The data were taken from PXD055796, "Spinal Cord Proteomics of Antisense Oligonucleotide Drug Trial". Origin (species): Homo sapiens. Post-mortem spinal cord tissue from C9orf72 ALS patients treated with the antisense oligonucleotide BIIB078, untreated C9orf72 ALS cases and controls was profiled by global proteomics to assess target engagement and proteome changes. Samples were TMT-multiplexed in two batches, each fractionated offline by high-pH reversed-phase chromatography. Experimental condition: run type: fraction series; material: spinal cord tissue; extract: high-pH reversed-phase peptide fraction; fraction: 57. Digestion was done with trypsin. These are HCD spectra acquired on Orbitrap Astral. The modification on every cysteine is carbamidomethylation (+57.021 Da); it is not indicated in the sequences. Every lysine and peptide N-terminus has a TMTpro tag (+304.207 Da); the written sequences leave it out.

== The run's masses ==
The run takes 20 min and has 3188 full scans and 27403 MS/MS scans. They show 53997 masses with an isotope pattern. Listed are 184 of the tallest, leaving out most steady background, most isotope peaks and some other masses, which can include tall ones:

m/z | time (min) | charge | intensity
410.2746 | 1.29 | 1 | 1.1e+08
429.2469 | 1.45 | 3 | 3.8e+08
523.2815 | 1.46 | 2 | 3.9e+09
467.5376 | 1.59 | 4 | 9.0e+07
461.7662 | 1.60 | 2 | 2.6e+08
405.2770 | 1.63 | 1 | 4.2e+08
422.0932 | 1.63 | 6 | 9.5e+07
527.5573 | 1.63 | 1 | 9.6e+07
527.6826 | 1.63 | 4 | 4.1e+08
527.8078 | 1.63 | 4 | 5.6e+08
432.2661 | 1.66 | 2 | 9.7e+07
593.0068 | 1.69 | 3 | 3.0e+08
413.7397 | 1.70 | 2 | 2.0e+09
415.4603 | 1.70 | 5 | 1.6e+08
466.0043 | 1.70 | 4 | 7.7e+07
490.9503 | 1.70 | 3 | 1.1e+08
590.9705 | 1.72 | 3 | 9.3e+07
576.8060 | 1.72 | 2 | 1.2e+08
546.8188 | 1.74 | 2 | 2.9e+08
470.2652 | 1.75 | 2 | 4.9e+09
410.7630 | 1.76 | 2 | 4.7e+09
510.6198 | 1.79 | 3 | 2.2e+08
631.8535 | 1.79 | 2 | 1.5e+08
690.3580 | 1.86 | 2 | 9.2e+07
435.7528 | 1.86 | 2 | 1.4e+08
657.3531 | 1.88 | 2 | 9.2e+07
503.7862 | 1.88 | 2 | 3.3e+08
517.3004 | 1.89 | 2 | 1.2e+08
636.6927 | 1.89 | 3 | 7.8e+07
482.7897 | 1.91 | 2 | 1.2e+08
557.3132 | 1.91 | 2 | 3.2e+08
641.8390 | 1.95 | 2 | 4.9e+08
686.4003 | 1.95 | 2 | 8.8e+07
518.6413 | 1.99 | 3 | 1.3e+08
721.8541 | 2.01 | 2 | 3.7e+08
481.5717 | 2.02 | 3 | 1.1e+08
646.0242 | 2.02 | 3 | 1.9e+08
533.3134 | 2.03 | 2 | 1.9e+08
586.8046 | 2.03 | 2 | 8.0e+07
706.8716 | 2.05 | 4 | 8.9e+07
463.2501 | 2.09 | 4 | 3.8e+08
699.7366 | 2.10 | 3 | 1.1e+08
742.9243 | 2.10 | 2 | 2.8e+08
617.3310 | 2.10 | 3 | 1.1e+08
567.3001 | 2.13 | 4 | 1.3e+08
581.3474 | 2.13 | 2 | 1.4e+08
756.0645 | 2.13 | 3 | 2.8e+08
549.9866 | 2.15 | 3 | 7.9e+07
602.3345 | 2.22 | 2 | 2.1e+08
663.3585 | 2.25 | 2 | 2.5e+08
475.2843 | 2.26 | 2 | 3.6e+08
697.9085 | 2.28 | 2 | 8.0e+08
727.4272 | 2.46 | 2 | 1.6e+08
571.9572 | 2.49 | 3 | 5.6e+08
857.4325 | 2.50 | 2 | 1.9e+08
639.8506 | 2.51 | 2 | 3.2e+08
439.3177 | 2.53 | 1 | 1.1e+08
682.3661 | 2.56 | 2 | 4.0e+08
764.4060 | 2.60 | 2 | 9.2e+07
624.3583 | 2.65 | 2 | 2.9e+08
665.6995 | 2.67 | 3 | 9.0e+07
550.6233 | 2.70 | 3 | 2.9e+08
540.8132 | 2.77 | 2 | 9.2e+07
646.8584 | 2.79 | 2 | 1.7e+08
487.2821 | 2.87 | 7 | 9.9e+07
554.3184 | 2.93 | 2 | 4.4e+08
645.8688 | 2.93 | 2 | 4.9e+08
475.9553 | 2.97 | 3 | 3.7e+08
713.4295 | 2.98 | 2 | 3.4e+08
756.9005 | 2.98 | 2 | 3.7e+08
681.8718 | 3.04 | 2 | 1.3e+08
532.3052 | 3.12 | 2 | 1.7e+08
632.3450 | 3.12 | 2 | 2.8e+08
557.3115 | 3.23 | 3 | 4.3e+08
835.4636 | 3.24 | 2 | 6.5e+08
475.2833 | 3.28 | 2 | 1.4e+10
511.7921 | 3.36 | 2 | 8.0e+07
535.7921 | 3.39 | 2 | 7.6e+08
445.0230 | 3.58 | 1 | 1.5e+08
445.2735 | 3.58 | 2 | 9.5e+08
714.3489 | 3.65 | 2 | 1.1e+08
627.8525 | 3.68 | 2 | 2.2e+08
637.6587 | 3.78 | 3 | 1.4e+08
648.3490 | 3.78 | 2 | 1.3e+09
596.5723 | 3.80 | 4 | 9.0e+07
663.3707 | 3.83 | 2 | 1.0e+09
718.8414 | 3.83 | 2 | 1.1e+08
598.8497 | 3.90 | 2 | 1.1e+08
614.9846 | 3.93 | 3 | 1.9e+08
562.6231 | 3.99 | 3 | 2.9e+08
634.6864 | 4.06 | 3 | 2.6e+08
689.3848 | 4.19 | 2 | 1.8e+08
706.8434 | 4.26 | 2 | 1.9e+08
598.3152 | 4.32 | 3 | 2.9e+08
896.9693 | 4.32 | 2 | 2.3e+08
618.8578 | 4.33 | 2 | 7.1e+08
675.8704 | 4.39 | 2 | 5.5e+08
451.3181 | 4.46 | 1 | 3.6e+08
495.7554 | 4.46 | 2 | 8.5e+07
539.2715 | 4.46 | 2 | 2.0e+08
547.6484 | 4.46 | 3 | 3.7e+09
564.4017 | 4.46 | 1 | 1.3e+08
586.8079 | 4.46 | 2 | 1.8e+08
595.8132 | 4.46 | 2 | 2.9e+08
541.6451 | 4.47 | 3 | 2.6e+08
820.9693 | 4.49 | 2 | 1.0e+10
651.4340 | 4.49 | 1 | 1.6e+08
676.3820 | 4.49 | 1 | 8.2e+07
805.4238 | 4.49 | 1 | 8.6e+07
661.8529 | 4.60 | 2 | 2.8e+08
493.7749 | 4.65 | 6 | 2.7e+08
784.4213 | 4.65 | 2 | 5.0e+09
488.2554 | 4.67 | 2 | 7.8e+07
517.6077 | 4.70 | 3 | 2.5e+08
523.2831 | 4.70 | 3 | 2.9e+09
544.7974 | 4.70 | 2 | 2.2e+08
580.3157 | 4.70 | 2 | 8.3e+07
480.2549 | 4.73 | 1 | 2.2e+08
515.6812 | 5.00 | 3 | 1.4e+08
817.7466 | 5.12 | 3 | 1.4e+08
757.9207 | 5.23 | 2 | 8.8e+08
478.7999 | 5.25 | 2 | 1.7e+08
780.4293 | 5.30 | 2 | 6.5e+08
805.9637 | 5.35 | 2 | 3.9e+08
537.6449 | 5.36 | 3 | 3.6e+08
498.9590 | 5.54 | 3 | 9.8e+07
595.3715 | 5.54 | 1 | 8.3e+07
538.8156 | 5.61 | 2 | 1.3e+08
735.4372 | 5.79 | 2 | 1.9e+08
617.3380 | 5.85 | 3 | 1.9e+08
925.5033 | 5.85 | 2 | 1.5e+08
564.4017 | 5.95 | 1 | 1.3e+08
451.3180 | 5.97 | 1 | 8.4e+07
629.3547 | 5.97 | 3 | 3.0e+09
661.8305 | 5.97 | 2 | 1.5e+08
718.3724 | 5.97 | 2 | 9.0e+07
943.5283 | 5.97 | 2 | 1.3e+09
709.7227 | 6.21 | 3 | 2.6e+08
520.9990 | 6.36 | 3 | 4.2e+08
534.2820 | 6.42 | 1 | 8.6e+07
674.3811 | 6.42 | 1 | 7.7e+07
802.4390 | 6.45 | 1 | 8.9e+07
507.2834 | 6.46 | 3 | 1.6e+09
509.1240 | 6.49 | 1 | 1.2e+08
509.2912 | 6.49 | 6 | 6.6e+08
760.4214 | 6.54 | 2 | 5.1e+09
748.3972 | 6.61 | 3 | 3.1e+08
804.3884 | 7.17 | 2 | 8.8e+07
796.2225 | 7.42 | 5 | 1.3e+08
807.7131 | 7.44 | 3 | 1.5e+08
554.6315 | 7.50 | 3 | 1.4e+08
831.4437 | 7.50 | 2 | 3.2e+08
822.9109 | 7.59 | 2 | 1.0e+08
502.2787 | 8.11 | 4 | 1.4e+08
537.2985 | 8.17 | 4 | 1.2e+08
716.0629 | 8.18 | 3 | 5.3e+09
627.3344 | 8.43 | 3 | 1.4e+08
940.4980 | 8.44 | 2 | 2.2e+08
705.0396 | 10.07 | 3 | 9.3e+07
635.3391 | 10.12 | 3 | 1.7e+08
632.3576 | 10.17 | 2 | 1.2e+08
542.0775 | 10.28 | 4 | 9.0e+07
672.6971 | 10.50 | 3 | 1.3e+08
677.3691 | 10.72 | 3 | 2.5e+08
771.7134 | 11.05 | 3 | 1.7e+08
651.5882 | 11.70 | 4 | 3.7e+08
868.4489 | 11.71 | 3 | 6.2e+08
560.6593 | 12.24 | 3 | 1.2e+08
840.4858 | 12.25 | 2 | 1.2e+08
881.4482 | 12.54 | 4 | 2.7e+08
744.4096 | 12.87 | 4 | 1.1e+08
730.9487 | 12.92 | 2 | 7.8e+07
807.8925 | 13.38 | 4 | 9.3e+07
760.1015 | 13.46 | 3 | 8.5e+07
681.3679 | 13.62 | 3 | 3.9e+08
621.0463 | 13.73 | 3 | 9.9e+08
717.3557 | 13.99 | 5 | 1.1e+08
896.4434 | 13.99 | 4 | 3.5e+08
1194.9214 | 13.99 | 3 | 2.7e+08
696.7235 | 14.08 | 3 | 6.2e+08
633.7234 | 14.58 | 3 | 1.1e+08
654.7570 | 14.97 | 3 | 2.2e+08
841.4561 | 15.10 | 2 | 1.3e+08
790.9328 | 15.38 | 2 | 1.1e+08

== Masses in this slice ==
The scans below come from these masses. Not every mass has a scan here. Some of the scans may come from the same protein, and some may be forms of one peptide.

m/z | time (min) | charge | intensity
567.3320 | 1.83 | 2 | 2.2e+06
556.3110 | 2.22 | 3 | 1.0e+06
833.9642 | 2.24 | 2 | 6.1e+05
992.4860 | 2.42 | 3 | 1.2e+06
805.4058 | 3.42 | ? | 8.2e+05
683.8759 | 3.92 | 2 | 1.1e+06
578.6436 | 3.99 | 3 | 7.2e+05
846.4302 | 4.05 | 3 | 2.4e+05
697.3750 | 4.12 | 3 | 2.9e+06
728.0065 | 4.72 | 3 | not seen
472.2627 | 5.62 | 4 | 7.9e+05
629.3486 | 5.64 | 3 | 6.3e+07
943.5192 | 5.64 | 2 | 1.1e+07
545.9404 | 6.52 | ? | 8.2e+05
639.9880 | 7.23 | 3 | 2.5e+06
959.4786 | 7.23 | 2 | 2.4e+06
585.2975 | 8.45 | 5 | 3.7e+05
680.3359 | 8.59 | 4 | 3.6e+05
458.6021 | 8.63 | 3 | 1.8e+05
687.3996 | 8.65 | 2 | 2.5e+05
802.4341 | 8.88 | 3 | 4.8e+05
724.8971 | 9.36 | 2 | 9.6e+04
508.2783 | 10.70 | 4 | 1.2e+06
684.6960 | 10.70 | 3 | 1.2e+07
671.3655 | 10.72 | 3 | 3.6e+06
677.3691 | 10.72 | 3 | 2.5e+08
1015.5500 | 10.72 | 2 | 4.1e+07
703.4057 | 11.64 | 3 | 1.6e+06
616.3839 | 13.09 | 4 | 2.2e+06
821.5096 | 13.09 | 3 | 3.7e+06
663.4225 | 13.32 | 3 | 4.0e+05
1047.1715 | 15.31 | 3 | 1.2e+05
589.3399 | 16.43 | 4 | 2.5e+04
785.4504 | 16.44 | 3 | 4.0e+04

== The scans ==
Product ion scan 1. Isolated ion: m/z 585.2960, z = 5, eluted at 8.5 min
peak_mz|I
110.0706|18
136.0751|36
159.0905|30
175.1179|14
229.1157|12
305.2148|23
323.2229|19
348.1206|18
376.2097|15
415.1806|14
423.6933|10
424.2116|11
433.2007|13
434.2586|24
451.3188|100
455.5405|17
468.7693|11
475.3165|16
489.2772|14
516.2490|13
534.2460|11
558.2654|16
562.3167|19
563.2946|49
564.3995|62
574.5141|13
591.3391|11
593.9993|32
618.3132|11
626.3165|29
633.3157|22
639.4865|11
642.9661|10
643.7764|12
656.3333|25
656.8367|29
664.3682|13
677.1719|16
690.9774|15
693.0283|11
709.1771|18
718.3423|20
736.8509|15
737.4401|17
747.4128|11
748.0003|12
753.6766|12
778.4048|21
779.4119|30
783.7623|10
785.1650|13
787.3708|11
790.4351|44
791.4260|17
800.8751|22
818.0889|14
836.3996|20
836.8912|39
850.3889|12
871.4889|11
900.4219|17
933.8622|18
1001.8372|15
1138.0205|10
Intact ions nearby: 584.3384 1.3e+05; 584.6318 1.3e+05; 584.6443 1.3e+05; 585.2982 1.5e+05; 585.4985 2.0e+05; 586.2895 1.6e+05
Peaks accounted for: 451.3188: y1; 564.3995: y2; 563.2946: b7^2+; 136.0751: immonium Y; 159.0905: immonium W; 656.8367: b8^2+ iso1; 656.3333: b8^2+; 305.2148: tag ion; 800.8751: b10^2+; 836.3996: b11^2+
Best match: REDSGLYWCEAATEDGNVLK via the M+1 peak, probability 85%
From: High affinity immunoglobulin gamma Fc receptor I (FCGR1A, P12314)

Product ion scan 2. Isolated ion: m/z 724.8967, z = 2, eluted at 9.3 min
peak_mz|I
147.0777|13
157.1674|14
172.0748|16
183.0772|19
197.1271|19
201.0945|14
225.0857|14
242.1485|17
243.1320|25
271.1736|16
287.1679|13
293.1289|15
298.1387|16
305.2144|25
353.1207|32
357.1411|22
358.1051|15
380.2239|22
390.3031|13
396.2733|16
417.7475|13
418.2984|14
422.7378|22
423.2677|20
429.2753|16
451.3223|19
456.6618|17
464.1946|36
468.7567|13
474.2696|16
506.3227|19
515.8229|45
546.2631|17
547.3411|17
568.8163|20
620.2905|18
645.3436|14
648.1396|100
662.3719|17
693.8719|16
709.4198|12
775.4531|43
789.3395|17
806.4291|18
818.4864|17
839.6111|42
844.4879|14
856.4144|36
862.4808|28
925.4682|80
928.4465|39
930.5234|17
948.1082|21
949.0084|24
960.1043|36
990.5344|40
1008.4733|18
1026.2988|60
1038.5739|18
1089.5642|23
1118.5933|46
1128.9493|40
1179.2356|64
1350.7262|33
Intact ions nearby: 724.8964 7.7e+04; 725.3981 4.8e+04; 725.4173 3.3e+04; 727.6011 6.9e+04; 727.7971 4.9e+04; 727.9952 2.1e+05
Peaks accounted for: 1118.5933: b7; 775.4531: b4; 990.5344: b6; 862.4808: b5; 305.2144: tag ion; 243.1320: y2-17; 662.3719: b3; 242.1485: y2-18; 547.3411: b2; 844.4879: b5-18; 418.2984: b1; 390.3031: a1
Best match: IEDLSQQAQL, probability 99%
From: Nascent polypeptide-associated complex subunit alpha (NACA, Q13765)

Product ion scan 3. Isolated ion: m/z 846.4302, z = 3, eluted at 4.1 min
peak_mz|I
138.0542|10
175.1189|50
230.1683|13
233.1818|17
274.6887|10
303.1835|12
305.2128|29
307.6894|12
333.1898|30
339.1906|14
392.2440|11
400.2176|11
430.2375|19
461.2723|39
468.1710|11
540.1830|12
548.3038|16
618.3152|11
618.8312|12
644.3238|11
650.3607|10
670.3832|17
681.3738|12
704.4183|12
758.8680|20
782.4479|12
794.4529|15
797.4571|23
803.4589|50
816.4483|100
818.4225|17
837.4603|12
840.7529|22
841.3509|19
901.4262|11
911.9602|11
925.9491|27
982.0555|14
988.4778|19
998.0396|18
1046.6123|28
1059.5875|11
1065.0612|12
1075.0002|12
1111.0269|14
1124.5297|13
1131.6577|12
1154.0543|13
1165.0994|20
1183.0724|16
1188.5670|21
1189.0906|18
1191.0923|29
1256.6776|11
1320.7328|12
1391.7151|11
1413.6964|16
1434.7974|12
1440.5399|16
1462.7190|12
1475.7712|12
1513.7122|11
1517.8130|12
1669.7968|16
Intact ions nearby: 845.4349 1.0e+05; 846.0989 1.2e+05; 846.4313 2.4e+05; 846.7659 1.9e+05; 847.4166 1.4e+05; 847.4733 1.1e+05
Peaks accounted for: no ion series assigned
Best match: no confident match

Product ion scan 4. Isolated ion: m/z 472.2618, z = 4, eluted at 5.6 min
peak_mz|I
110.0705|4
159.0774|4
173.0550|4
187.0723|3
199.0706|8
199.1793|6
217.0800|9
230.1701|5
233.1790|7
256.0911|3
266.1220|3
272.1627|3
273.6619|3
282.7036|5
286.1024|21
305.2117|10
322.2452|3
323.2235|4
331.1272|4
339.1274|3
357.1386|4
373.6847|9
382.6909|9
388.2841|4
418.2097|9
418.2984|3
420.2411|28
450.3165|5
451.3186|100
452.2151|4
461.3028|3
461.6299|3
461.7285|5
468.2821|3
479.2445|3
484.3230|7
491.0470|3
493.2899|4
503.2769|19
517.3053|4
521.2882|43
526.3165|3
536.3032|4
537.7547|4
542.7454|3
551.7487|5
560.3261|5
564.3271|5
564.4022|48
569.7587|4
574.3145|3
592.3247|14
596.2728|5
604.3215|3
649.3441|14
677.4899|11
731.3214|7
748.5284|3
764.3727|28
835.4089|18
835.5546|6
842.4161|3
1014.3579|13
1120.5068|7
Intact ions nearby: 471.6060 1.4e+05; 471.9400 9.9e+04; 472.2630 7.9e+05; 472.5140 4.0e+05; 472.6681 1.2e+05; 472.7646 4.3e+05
Peaks accounted for: 451.3186: y1; 564.4022: y2; 521.2882: b2; 420.2411: b1; 764.3727: b5; 503.2769: b2-18; 835.4089: b6; 592.3247: b3; 649.3441: b4; 677.4899: y3; 305.2117: tag ion; 217.0800: int. SE; 199.0706: int. SE-18; 1120.5068: b9-18; 835.5546: y5; 282.7036: y2^2+; 564.3271: a3; 493.2899: a2; 173.0550: int. GD; 159.0774: int. AS; 748.5284: y4; 526.3165: y7^2+; 187.0723: int. DA; 574.3145: b3-18
Best match: DTAGDASESALLK, probability 99%
From: Sodium/potassium-transporting ATPase subunit alpha-2 (ATP1A2, P50993)

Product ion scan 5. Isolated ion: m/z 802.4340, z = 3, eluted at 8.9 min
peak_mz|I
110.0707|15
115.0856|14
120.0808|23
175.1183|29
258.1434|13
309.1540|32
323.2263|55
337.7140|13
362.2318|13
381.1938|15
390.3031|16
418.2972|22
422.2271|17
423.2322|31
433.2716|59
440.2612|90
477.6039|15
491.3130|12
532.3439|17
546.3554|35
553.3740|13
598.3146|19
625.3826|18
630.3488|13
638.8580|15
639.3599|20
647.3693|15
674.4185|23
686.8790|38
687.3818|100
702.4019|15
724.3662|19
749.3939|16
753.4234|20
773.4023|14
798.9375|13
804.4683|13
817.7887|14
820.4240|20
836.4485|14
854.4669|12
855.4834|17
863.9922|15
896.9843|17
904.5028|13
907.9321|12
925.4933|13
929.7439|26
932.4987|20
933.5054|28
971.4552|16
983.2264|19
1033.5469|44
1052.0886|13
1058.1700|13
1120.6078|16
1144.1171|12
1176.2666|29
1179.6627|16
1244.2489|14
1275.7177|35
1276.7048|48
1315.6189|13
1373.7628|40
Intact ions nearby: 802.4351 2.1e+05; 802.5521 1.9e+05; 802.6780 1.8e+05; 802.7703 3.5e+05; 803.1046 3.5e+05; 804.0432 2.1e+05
Peaks accounted for: 440.2612: y4; 433.2716: b1; 1033.5469: b6; 686.8790: y14^2+; 546.3554: b2; 309.1540: int. PPGG; 423.2322: y4-17; 175.1183: y1; 674.4185: b3; 753.4234: y7; 932.4987: b5; 904.5028: a5; 854.4669: y8
Best match: QLQEETPPGGPLTEALPPAR, probability 99%
From: NADH dehydrogenase [ubiquinone] 1 beta subcomplex subunit 9 (NDUFB9, Q9Y6M9)

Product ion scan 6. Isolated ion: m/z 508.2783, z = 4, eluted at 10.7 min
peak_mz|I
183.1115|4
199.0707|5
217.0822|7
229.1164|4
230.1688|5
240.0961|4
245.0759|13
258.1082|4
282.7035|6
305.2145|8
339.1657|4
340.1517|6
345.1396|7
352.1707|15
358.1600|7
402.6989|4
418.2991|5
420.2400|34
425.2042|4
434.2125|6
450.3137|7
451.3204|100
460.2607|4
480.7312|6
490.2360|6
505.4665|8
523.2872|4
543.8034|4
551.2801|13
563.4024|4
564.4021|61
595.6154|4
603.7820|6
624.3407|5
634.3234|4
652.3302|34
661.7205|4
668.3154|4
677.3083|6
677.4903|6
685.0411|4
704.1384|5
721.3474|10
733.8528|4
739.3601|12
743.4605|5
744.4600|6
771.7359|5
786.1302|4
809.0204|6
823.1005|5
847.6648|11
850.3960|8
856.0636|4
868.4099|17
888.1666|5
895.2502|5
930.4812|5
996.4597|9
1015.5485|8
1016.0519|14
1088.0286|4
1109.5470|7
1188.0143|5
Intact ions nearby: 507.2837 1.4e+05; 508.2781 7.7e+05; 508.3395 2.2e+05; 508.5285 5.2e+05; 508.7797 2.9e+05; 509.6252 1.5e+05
Peaks accounted for: 451.3204: y1; 564.4021: y2; 652.3302: b3; 420.2400: b1; 868.4099: b5; 1016.0519: p^2+ iso1; 245.0759: int. DE; 551.2801: b2; 739.3601: b4; 721.3474: b4-18; 996.4597: b6; 305.2145: tag ion; 850.3960: b5-18; 1015.5485: p^2+; 358.1600: int. LDE; 217.0822: int. SE; 1109.5470: b7; 345.1396: int. SEQ; 340.1517: int. LDE-18; 282.7035: y2^2+; 677.4903: y3; 199.0707: int. SE-18; 624.3407: a3; 240.0961: int. EQ-18; 229.1164: int. LD; 634.3234: b3-18; 523.2872: a2; 258.1082: int. EQ
Best match: DMTSEQLDEILK, probability 99%
From: Sodium/potassium-transporting ATPase subunit alpha-2 (ATP1A2, P50993)

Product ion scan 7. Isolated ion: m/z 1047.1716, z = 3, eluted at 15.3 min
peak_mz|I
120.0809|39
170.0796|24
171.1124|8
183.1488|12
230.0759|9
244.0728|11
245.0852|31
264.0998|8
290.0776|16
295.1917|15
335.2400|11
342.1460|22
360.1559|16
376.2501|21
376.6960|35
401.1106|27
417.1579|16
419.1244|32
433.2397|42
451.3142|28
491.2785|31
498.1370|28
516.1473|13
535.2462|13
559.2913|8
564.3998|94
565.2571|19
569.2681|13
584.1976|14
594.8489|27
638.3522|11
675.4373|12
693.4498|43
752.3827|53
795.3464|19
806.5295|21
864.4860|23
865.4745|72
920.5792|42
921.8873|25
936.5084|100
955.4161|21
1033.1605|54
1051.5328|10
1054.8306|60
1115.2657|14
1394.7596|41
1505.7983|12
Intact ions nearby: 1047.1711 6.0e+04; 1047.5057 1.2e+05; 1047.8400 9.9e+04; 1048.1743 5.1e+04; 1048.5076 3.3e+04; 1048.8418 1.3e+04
Peaks accounted for: 936.5084: b6; 564.3998: y2; 865.4745: b5; 752.3827: b4; 693.4498: y3; 920.5792: y5; 1394.7596: y9; 120.0809: immonium F; 419.1244: int. ECE; 491.2785: b2; 451.3142: y1; 401.1106: int. ECE-18; 376.2501: b1; 806.5295: y4; 290.0776: int. EC; 360.1559: int. DPF; 675.4373: y3-18; 1505.7983: y10-18; 638.3522: b3; 1051.5328: b7; 230.0759: int. DN
Best match: ADFNLADFECEEDPFDNLELK, probability 99%
From: Ubiquitin-associated protein 1 (UBAP1, Q9NZ09)

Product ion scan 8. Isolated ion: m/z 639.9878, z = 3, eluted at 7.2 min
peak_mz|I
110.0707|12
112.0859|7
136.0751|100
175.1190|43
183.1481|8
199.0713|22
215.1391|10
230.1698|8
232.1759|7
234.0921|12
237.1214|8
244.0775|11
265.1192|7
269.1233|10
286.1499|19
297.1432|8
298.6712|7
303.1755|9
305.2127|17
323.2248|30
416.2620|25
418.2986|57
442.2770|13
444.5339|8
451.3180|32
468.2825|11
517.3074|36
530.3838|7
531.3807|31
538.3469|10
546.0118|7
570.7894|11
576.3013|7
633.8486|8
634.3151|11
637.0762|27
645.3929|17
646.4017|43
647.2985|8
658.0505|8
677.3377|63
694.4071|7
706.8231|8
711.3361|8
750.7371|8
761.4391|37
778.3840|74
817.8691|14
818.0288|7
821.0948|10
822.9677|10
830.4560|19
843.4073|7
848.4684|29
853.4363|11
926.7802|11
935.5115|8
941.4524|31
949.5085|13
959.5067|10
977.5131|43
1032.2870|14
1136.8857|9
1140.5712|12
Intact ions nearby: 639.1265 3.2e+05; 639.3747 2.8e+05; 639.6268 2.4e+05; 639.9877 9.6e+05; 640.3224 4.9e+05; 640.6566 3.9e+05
Peaks accounted for: 136.0751: immonium Y; 778.3840: y6; 677.3377: y5; 418.2986: b1; 646.4017: b3; 977.5131: b6; 175.1190: y1; 761.4391: b4; 517.3074: y4; 531.3807: b2; 941.4524: y7; 848.4684: b5; 416.2620: y3; 830.4560: b5-18; 286.1499: y2-17; 305.2127: tag ion; 949.5085: a6; 1140.5712: b7; 634.3151: p-17^3+; 959.5067: b6-18; 215.1391: int. TI; 303.1755: y2; 237.1214: int. YT-28; 265.1192: int. YT; 112.0859: immonium R-17
Best match: LLDDSEYTCTIQR, probability 99%
From: FERM domain-containing protein 5 (FRMD5, Q7Z6J6)

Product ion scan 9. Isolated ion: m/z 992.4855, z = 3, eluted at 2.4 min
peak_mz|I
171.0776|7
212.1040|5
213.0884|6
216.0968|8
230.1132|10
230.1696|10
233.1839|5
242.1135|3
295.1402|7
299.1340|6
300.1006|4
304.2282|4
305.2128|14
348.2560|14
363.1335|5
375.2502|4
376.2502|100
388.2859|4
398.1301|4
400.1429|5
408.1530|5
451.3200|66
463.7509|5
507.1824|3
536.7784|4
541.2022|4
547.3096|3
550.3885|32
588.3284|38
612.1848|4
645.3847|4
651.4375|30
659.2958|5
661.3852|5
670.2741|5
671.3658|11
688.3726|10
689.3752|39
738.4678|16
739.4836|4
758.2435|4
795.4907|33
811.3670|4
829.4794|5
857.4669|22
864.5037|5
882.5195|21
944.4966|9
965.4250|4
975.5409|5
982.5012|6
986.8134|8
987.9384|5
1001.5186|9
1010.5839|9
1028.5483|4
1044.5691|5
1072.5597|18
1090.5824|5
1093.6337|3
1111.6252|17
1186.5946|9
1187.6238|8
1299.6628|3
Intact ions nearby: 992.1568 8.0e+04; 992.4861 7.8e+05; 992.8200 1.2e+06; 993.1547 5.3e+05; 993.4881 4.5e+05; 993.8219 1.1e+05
Peaks accounted for: 376.2502: b1; 451.3200: y1; 689.3752: b4; 588.3284: b3; 795.4907: y5; 550.3885: y2; 651.4375: y3; 857.4669: b6; 882.5195: y6; 1072.5597: b9; 1111.6252: y8; 738.4678: y4; 305.2128: tag ion; 348.2560: a1; 671.3658: b4-18; 230.1132: int. QT; 1001.5186: b8; 1010.5839: y7; 1186.5946: b10; 944.4966: b7; 986.8134: p-17^3+; 216.0968: int. SQ; 213.0884: int. PN(+0.98); 1044.5691: a9; 212.1040: int. QT-18; 864.5037: y6-18; 661.3852: a4; 363.1335: int. M(+15.99)SQ; 547.3096: y8-18^2+
Best match: APN(+0.98)TPASGANGDGSM(+15.99)SQTQSGSTVK, probability 98%
From: Protease 1 (P15636, Achromobacter lyticus), a common contaminant

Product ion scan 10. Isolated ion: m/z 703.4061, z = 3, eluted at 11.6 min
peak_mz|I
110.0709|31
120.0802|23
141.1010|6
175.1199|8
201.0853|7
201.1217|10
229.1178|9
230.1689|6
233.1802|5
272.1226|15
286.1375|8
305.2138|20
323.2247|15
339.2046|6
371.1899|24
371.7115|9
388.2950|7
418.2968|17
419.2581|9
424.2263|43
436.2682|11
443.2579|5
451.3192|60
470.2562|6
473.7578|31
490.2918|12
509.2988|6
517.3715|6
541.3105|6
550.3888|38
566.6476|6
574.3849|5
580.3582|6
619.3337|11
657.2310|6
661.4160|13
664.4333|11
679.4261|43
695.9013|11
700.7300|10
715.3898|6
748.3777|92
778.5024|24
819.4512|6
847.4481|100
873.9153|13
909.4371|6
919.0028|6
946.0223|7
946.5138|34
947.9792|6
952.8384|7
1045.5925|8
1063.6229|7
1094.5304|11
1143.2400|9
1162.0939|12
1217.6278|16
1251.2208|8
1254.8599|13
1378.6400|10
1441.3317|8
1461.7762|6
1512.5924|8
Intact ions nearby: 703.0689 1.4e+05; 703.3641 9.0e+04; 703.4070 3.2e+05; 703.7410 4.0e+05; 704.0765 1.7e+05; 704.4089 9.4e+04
Peaks accounted for: 847.4481: b5; 748.3777: b4; 451.3192: y1; 679.4261: y3; 550.3888: y2; 946.5138: b6; 778.5024: y4; 371.1899: int. VVGD; 305.2138: tag ion; 1217.6278: b9; 272.1226: int. VGD; 661.4160: y3-18; 490.2918: b2; 619.3337: b3; 201.1217: int. EV-28; 419.2581: b1; 229.1178: int. EV; 286.1375: int. GDL; 1045.5925: b7; 1063.6229: y7; 201.0853: int. AE; 819.4512: a5
Best match: NAEEVVVGDLVEVK, probability 99%
From: Sodium/potassium-transporting ATPase subunit alpha-2 (ATP1A2, P50993) (or a close relative)

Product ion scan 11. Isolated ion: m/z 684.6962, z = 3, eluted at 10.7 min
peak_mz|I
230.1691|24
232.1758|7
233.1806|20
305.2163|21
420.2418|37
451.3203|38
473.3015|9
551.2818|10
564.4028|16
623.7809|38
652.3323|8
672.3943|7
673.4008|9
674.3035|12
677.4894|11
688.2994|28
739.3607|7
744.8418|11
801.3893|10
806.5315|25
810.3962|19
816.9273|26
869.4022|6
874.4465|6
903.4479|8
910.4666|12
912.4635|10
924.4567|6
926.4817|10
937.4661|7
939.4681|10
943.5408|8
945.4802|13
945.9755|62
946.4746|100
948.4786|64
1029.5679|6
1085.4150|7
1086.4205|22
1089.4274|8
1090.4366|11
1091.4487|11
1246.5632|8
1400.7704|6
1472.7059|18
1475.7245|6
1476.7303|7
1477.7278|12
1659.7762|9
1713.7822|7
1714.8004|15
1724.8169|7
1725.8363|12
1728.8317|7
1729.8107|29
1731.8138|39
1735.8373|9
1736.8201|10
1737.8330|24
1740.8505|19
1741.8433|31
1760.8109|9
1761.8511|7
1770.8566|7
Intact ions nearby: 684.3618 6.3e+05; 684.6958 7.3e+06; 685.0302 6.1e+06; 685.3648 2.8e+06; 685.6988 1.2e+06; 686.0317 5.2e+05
Against scan 6, this peptide measures about 21.98 Da heavier. Recurring here: scan 6's b1, b2, b3, b4, y1, y2 and y3.
Peaks accounted for: 451.3203: y1; 420.2418: b1; 816.9273: y11^2+; 806.5315: y4; 305.2163: tag ion; 564.4028: y2; 677.4894: y3; 551.2818: b2; 943.5408: y5; 652.3323: b3; 1246.5632: b8; 739.3607: b4; 1400.7704: y9
Best match: DMTSEQLDEILK plus a sodium ion in place of a proton (+21.982 Da), site not determined, probability 90%
From: Sodium/potassium-transporting ATPase subunit alpha-2 (ATP1A2, P50993)

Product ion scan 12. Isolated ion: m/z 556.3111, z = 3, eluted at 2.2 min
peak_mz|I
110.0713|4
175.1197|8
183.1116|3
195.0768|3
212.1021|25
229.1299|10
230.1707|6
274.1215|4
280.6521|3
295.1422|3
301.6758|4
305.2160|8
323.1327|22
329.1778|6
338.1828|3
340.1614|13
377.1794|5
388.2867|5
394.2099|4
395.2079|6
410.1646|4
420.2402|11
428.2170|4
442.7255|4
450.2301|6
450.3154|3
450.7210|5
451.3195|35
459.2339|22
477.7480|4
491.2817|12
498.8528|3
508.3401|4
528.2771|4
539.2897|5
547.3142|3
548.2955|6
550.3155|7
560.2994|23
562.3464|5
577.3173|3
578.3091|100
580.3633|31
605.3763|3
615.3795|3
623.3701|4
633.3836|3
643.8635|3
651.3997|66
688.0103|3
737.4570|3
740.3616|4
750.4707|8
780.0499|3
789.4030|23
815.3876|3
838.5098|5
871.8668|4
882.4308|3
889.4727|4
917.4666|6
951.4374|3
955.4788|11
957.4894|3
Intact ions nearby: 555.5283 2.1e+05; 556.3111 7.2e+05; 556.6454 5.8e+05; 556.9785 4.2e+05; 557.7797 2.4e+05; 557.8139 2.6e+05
Peaks accounted for: 578.3091: b3; 651.3997: y3; 451.3195: y1; 580.3633: y2; 212.1021: int. PN; 789.4030: b5; 560.2994: b3-18; 340.1614: int. PNQ; 491.2817: b2; 420.2402: b1; 305.2160: tag ion; 750.4707: y4; 550.3155: p-18^3+; 917.4666: b6; 562.3464: y2-18; 889.4727: a6; 428.2170: int. QVAE; 633.3836: y3-18
Best match: DASPNQVAEK, probability 99%
From: ER membrane protein complex subunit 8 (EMC8, O43402)

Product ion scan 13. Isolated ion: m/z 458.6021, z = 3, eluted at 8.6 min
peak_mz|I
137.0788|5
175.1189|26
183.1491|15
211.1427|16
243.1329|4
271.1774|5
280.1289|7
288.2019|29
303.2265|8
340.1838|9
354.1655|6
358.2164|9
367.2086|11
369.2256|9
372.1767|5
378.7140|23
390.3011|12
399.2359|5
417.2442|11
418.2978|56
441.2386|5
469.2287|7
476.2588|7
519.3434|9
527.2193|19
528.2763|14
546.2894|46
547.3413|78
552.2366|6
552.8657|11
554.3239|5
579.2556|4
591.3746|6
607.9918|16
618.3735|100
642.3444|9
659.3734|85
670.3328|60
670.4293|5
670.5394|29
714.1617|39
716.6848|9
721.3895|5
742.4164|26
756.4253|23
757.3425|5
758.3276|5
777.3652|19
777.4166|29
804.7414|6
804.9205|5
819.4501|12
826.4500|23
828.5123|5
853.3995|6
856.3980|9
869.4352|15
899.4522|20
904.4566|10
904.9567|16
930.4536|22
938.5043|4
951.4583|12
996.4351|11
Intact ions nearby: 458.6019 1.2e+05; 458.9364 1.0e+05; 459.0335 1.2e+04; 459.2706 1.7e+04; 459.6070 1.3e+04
Peaks accounted for: 618.3735: b3; 659.3734: y5; 547.3413: b2; 418.2978: b1; 546.2894: y4; 288.2019: y2; 175.1189: y1; 378.7140: y6^2+; 756.4253: y6; 211.1427: int. PL; 183.1491: int. PL-28; 528.2763: y4-18; 390.3011: a1; 417.2442: y3; 340.1838: int. PLE; 519.3434: a2; 642.3444: y5-17; 469.2287: int. PLEE; 354.1655: int. LEE-18; 828.5123: b5; 271.1774: y2-17; 399.2359: y3-18; 372.1767: int. LEE; 243.1329: int. LE; 938.5043: y8-18
Best match: LEAPLEELR, probability 99%
From: 26S proteasome non-ATPase regulatory subunit 5 (PSMD5, Q16401)

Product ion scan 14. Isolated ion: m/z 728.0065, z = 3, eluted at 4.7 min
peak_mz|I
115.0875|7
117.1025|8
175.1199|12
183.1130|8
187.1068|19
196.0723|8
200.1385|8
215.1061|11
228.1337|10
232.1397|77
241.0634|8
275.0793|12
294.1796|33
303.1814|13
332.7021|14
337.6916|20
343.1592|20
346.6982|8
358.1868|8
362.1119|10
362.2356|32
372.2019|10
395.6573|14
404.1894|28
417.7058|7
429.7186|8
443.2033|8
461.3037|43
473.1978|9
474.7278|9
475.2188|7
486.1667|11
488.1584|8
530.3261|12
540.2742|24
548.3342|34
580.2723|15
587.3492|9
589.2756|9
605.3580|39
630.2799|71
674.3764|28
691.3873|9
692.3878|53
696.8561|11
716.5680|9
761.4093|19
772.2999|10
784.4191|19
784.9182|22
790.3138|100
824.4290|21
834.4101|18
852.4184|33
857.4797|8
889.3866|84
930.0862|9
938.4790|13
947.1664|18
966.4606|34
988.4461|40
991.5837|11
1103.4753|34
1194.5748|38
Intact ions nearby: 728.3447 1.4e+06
Peaks accounted for: 790.3138: y7; 889.3866: y8; 232.1397: y2; 630.2799: y6; 692.3878: b5; 461.3037: b2; 988.4461: y9; 605.3580: b4; 1194.5748: b9; 1103.4753: y10; 548.3342: b3; 966.4606: b7; 852.4184: b6; 362.2356: b1; 404.1894: y4; 674.3764: b5-18; 824.4290: a6; 343.1592: int. NID; 187.1068: int. VS; 834.4101: b6-18; 395.6573: y7^2+; 530.3261: b3-18; 275.0793: int. CN; 175.1199: y1; 228.1337: int. NI; 362.1119: int. SCN; 772.2999: y7-18; 587.3492: b4-18; 200.1385: int. NI-28
Best match: GVSGSCNIDVVCPEGDGR, probability 99%
From: Protease 1 (P15636, Achromobacter lyticus), a common contaminant

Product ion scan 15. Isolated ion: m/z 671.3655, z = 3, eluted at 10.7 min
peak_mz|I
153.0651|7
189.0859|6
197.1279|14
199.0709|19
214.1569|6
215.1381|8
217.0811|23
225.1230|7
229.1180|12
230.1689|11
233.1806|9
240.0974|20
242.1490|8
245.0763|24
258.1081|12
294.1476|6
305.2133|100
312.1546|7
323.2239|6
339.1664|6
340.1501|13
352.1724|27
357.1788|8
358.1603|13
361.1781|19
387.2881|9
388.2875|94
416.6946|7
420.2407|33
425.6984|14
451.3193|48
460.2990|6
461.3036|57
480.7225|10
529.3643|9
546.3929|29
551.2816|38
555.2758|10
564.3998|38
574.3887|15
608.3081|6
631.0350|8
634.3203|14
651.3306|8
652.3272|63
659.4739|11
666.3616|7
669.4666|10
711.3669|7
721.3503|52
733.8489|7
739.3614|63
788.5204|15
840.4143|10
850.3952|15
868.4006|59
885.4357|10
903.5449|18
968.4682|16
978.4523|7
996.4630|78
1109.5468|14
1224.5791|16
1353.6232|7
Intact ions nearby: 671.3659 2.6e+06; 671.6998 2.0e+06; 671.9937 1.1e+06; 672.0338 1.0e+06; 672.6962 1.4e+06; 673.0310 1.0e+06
Peaks accounted for: no ion series assigned
Best match: no reliable match

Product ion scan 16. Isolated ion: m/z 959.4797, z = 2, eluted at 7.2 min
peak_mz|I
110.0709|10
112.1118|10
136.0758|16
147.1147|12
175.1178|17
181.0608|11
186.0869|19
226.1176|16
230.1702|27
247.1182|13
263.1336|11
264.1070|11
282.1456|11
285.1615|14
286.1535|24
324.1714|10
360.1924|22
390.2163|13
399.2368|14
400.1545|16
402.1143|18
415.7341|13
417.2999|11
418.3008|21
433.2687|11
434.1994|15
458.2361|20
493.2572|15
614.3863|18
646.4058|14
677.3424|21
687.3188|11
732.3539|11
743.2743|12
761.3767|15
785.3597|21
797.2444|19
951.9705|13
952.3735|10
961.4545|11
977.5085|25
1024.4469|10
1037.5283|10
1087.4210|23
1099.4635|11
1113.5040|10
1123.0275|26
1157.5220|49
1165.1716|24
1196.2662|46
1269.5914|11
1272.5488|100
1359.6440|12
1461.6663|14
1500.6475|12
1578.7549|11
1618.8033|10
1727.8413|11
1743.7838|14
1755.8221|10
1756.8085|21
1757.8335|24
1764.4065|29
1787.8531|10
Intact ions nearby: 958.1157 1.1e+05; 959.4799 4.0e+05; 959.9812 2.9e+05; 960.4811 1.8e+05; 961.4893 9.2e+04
Same neutral mass as scan 8, at another charge and at about the same time. Recurring here: scan 8's b1, b3, b6, y1 and y5.
Peaks accounted for: 1272.5488: y10; 1157.5220: y9; 977.5085: b6; 286.1535: y2-17; 418.3008: b1; 677.3424: y5; 175.1178: y1; 136.0758: immonium Y; 399.2368: y3-17; 646.4058: b3; 1500.6475: y12
Best match: LLDDSEYTCTIQR, probability 99%
From: FERM domain-containing protein 5 (FRMD5, Q7Z6J6)

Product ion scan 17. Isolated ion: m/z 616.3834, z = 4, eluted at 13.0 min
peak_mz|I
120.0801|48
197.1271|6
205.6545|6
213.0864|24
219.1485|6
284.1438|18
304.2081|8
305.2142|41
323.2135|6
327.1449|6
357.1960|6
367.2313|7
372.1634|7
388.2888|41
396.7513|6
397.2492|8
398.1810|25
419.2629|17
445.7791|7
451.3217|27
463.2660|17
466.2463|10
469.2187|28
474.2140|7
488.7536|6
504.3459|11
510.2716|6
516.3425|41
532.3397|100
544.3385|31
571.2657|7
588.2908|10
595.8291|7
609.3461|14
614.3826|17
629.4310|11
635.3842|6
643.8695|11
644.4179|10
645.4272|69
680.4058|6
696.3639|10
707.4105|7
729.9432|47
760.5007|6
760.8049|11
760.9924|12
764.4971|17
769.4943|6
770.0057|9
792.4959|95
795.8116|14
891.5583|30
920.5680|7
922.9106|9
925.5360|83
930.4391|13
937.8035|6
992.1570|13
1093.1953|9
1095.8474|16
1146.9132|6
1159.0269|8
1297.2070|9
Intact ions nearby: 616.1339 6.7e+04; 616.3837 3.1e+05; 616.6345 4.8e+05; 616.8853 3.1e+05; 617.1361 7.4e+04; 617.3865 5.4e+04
Peaks accounted for: 532.3397: b2; 792.4959: b4; 925.5360: y5; 645.4272: b3; 120.0801: immonium F; 729.9432: y7^2+; 305.2142: tag ion; 891.5583: b5; 451.3217: y1; 213.0864: int. PD; 419.2629: b1; 463.2660: y5^2+; 764.4971: a4; 614.3826: y2; 760.9924: b8-17^2+; 504.3459: a2; 760.5007: b8-18^2+; 769.4943: b8^2+
Best match: NILFVITKPDVYK, probability 99%
From: Nascent polypeptide-associated complex subunit alpha (NACA, Q13765) (or a close relative)

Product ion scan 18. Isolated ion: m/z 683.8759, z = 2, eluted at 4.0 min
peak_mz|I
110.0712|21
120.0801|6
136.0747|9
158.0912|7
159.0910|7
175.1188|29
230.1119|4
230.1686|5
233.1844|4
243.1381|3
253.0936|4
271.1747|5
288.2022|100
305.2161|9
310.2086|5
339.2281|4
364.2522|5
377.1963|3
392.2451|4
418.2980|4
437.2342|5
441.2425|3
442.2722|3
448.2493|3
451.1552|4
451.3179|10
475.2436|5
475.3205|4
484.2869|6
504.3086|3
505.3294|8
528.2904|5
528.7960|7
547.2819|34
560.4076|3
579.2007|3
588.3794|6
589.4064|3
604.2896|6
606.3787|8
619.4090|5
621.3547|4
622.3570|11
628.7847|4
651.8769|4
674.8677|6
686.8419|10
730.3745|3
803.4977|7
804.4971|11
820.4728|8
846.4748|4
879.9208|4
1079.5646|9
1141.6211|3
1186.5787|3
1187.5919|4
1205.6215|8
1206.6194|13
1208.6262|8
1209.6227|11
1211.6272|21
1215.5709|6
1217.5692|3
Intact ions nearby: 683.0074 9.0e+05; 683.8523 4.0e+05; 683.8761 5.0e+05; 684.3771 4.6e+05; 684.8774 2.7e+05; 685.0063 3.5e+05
Peaks accounted for: 288.2022: y2; 547.2819: y5; 175.1188: y1; 305.2161: tag ion; 820.4728: b5; 505.3294: b2; 606.3787: b3; 158.0912: y1-17; 674.8677: p-18^2+; 271.1747: y2-17; 364.2522: a1; 392.2451: b1
Best match: SLTVDSGDIR, probability 99%
From: Ankyrin repeat and BTB/POZ domain-containing protein 2 (ABTB2, Q8N961)

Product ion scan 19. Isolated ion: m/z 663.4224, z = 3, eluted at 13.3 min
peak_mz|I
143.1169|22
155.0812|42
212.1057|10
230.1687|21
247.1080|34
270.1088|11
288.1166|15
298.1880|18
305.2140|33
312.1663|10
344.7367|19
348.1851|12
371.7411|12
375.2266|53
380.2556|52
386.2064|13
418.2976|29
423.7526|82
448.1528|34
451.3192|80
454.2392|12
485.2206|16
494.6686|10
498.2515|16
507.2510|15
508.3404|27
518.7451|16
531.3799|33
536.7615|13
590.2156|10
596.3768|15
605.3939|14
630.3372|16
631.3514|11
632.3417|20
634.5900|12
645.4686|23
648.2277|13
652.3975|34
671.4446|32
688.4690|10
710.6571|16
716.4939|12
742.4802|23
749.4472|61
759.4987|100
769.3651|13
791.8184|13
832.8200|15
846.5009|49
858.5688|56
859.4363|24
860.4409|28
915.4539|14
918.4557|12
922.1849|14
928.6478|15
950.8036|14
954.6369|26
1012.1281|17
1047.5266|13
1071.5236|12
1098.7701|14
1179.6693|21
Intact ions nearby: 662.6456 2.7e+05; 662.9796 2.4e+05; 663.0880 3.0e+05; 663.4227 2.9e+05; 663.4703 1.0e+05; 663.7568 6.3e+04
Peaks accounted for: 423.7526: y6^2+; 451.3192: y1; 749.4472: y5; 375.2266: y5^2+; 846.5009: y6; 652.3975: y4; 531.3799: b2; 305.2140: tag ion; 418.2976: b1; 508.3404: y2; 298.1880: y3^2+
Best match: LLRAVILGPPGSGK via the M+2 peak, probability 90%
From: Adenylate kinase 4, mitochondrial (AK4, P27144)

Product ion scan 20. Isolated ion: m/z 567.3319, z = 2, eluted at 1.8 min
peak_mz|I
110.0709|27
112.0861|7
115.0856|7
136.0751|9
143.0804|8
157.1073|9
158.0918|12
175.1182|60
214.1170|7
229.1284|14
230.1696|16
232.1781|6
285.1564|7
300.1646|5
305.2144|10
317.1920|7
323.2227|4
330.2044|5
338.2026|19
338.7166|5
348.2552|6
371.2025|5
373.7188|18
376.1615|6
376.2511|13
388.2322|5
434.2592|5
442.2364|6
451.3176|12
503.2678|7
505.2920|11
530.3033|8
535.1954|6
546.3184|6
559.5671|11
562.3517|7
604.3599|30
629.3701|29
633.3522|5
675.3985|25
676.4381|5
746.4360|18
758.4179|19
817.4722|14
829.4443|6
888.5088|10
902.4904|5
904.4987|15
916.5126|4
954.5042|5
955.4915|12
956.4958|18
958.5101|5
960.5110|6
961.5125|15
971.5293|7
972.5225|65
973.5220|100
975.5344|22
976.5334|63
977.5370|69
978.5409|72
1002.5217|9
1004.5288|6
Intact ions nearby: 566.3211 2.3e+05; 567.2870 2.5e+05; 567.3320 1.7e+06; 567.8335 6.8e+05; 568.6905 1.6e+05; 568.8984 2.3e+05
Peaks accounted for: 175.1182: y1; 604.3599: b3; 629.3701: y7; 675.3985: b4; 758.4179: y8; 746.4360: b5; 817.4722: b6; 229.1284: y2-17; 376.2511: b1; 158.0918: y1-17; 505.2920: b2; 305.2144: tag ion; 888.5088: b7; 157.1073: y1-18; 530.3033: y6; 317.1920: y3; 285.1564: int. AAAA; 112.0861: immonium R-17; 214.1170: int. AAA; 348.2552: a1; 442.2364: y5-17; 300.1646: y3-17; 371.2025: y4-17; 388.2322: y4
Best match: AEVAAAAAR, probability 99%
From: Ubiquitin-like modifier-activating enzyme 7 (UBA7, P41226)

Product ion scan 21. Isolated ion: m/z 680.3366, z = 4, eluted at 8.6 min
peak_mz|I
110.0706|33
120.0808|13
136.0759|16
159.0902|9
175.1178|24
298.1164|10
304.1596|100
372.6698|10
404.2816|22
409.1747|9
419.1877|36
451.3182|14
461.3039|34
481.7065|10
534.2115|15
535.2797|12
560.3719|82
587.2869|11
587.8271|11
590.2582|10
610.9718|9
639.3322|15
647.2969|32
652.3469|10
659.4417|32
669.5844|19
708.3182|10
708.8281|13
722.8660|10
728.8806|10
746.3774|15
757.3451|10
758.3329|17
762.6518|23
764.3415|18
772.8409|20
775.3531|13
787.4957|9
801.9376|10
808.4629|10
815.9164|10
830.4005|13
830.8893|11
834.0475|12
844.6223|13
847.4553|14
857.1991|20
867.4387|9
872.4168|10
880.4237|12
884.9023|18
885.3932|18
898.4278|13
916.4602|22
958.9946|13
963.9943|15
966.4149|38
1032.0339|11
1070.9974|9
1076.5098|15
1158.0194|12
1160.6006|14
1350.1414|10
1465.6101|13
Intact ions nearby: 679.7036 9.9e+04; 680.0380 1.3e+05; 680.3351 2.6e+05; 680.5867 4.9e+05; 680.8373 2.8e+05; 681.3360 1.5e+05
Peaks accounted for: 304.1596: y2; 560.3719: b3; 966.4149: y16^2+; 419.1877: y3; 461.3039: b2; 110.0706: immonium H; 659.4417: b4; 647.2969: y5; 175.1178: y1; 404.2816: b1; 772.8409: y13^2+; 758.3329: y6-17; 136.0759: immonium Y; 534.2115: y4; 775.3531: y6; 120.0808: immonium F; 880.4237: b13^2+; 1158.0194: y20^2+; 587.8271: b8^2+; 757.3451: y6-18; 708.3182: y12^2+; 590.2582: y15^3+; 652.3469: b9^2+; 722.8660: b11-17^2+; 787.4957: b5
Best match: VGVVQYSHEGTFEAIQLDDER, carrying a sodium ion in place of a proton (+21.982 Da) at an undetermined site, probability 90%
From: Collagen alpha-2(VI) chain (COL6A2, P12110)

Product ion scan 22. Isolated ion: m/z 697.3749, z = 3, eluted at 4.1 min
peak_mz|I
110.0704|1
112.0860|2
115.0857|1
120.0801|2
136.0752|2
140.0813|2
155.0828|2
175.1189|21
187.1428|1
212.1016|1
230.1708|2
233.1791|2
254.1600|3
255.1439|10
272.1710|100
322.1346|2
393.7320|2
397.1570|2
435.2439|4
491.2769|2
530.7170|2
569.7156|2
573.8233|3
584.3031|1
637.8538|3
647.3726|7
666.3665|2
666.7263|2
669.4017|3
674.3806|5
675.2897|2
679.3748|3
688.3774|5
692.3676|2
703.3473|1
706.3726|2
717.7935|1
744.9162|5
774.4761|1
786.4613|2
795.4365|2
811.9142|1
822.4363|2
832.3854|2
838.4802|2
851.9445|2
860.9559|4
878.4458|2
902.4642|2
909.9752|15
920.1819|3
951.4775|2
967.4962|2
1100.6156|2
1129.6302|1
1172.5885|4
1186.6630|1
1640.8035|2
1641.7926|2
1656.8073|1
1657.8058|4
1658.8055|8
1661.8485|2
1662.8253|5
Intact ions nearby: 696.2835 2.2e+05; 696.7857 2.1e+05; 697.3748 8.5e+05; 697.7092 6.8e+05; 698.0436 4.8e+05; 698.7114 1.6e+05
Peaks accounted for: 272.1710: y2; 175.1189: y1; 909.9752: b13^2+; 255.1439: y2-17; 647.3726: b3; 688.3774: b9^2+; 744.9162: b10^2+; 254.1600: y2-18; 637.8538: b8^2+; 679.3748: b9-18^2+; 573.8233: b7^2+; 795.4365: b11^2+; 112.0860: immonium R-17
Best match: NIDRTELQTITNDPR, probability 99%
From: Collagen alpha-3(VI) chain (COL6A3, P12111)

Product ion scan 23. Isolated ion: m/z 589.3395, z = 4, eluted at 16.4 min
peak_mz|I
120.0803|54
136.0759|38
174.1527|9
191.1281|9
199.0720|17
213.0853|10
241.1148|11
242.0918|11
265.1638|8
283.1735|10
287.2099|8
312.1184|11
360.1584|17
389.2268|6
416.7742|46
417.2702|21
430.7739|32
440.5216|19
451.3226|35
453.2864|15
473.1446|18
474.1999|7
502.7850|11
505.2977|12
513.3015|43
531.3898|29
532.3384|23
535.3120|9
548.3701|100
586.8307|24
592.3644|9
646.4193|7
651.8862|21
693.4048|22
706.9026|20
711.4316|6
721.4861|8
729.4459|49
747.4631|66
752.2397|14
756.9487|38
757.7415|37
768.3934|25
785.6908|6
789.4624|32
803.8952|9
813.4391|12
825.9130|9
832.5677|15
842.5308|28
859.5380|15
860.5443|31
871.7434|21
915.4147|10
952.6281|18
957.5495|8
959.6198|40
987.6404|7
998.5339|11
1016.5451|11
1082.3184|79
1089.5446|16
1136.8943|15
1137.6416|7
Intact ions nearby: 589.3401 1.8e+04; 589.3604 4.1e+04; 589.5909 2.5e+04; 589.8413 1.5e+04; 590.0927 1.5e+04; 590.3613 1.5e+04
Peaks accounted for: 548.3701: y2; 120.0803: immonium F; 513.3015: b6^2+; 756.9487: b10^2+; 136.0759: immonium Y; 451.3226: y1; 789.4624: b4; 586.8307: b7^2+; 535.3120: y6^2+; 711.4316: y3
Best match: LEELVHFLQVMYPK, probability 99%
From: Inositol 1,4,5-triphosphate receptor associated 1 (IRAG1, Q9Y6F6)

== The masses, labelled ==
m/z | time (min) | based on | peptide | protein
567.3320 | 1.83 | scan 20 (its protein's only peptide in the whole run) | AEVAAAAAR | UBA7 (rests on one peptide)
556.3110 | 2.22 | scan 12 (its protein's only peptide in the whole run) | DASPNQVAEK | EMC8 (rests on one peptide)
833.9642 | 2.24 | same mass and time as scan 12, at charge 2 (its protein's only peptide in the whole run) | DASPNQVAEK | EMC8 (rests on one peptide)
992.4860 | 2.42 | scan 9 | APN(+0.98)TPASGANGDGSM(+15.99)SQTQSGSTVK | Protease 1 (P15636) of Achromobacter lyticus, a contaminant
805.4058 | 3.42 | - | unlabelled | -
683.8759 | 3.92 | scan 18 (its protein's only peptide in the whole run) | SLTVDSGDIR | ABTB2 (rests on one peptide)
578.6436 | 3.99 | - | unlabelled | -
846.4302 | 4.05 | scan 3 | unlabelled | -
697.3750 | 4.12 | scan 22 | NIDRTELQTITNDPR | COL6A3
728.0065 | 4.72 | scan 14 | GVSGSCNIDVVCPEGDGR | Protease 1 (P15636) of Achromobacter lyticus, a contaminant
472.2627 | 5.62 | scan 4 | DTAGDASESALLK | ATP1A2
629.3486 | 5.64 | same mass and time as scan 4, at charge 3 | DTAGDASESALLK | ATP1A2
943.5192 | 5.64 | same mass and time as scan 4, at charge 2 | DTAGDASESALLK | ATP1A2
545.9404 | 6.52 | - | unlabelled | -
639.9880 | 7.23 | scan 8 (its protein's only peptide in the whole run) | LLDDSEYTCTIQR | FRMD5 (rests on one peptide)
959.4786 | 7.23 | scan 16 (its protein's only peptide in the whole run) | LLDDSEYTCTIQR | FRMD5 (rests on one peptide)
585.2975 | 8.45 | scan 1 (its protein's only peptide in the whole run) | REDSGLYWCEAATEDGNVLK via the M+1 peak | FCGR1A (rests on one peptide)
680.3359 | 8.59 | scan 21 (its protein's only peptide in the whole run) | VGVVQYSHEGTFEAIQLDDER + a sodium ion in place of a proton (+21.982 Da) (site open) | COL6A2 (rests on one peptide)
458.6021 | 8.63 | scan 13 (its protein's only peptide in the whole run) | LEAPLEELR | PSMD5 (rests on one peptide)
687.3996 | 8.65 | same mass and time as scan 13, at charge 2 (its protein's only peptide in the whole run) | LEAPLEELR | PSMD5 (rests on one peptide)
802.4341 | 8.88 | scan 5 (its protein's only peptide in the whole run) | QLQEETPPGGPLTEALPPAR | NDUFB9 (rests on one peptide)
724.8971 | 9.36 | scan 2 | IEDLSQQAQL | NACA
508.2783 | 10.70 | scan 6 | DMTSEQLDEILK | ATP1A2
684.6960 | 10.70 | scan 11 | DMTSEQLDEILK with a sodium ion in place of a proton (+21.982 Da) (unlocalised) | ATP1A2
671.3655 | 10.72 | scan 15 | unlabelled | -
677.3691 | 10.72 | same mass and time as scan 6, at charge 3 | DMTSEQLDEILK | ATP1A2
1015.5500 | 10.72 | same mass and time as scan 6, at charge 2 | DMTSEQLDEILK | ATP1A2
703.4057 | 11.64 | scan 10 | NAEEVVVGDLVEVK | ATP1A2 (or a close relative)
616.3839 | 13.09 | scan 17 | NILFVITKPDVYK | NACA (or a close relative)
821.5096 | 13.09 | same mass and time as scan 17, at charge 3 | NILFVITKPDVYK | NACA (or a close relative)
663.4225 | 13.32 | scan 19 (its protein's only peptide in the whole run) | LLRAVILGPPGSGK via the M+2 peak | AK4 (rests on one peptide)
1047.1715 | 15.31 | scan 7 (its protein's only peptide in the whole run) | ADFNLADFECEEDPFDNLELK | UBAP1 (rests on one peptide)
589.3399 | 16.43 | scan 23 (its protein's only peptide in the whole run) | LEELVHFLQVMYPK | IRAG1 (rests on one peptide)
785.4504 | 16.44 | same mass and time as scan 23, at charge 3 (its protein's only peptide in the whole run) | LEELVHFLQVMYPK | IRAG1 (rests on one peptide)

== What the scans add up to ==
- Scans 2 and 17: 2 peptides of Nascent polypeptide-associated complex subunit alpha (NACA, Q13765). These scans cover residues 101-113 and 128-137 of its 215 residues. 1 of the peptides could also come from a close relative.
- Scans 4, 6, 10 and 11: 3 peptides of Sodium/potassium-transporting ATPase subunit alpha-2 (ATP1A2, P50993). These scans cover residues 179-192, 444-456 and 669-680 of its 1020 residues. 1 of the peptides could also come from a close relative.
- Scans 9 and 14: 2 peptides of Protease 1 (P15636, Achromobacter lyticus), a common contaminant. These scans cover residues 206-223 and 287-311 of its 653 residues.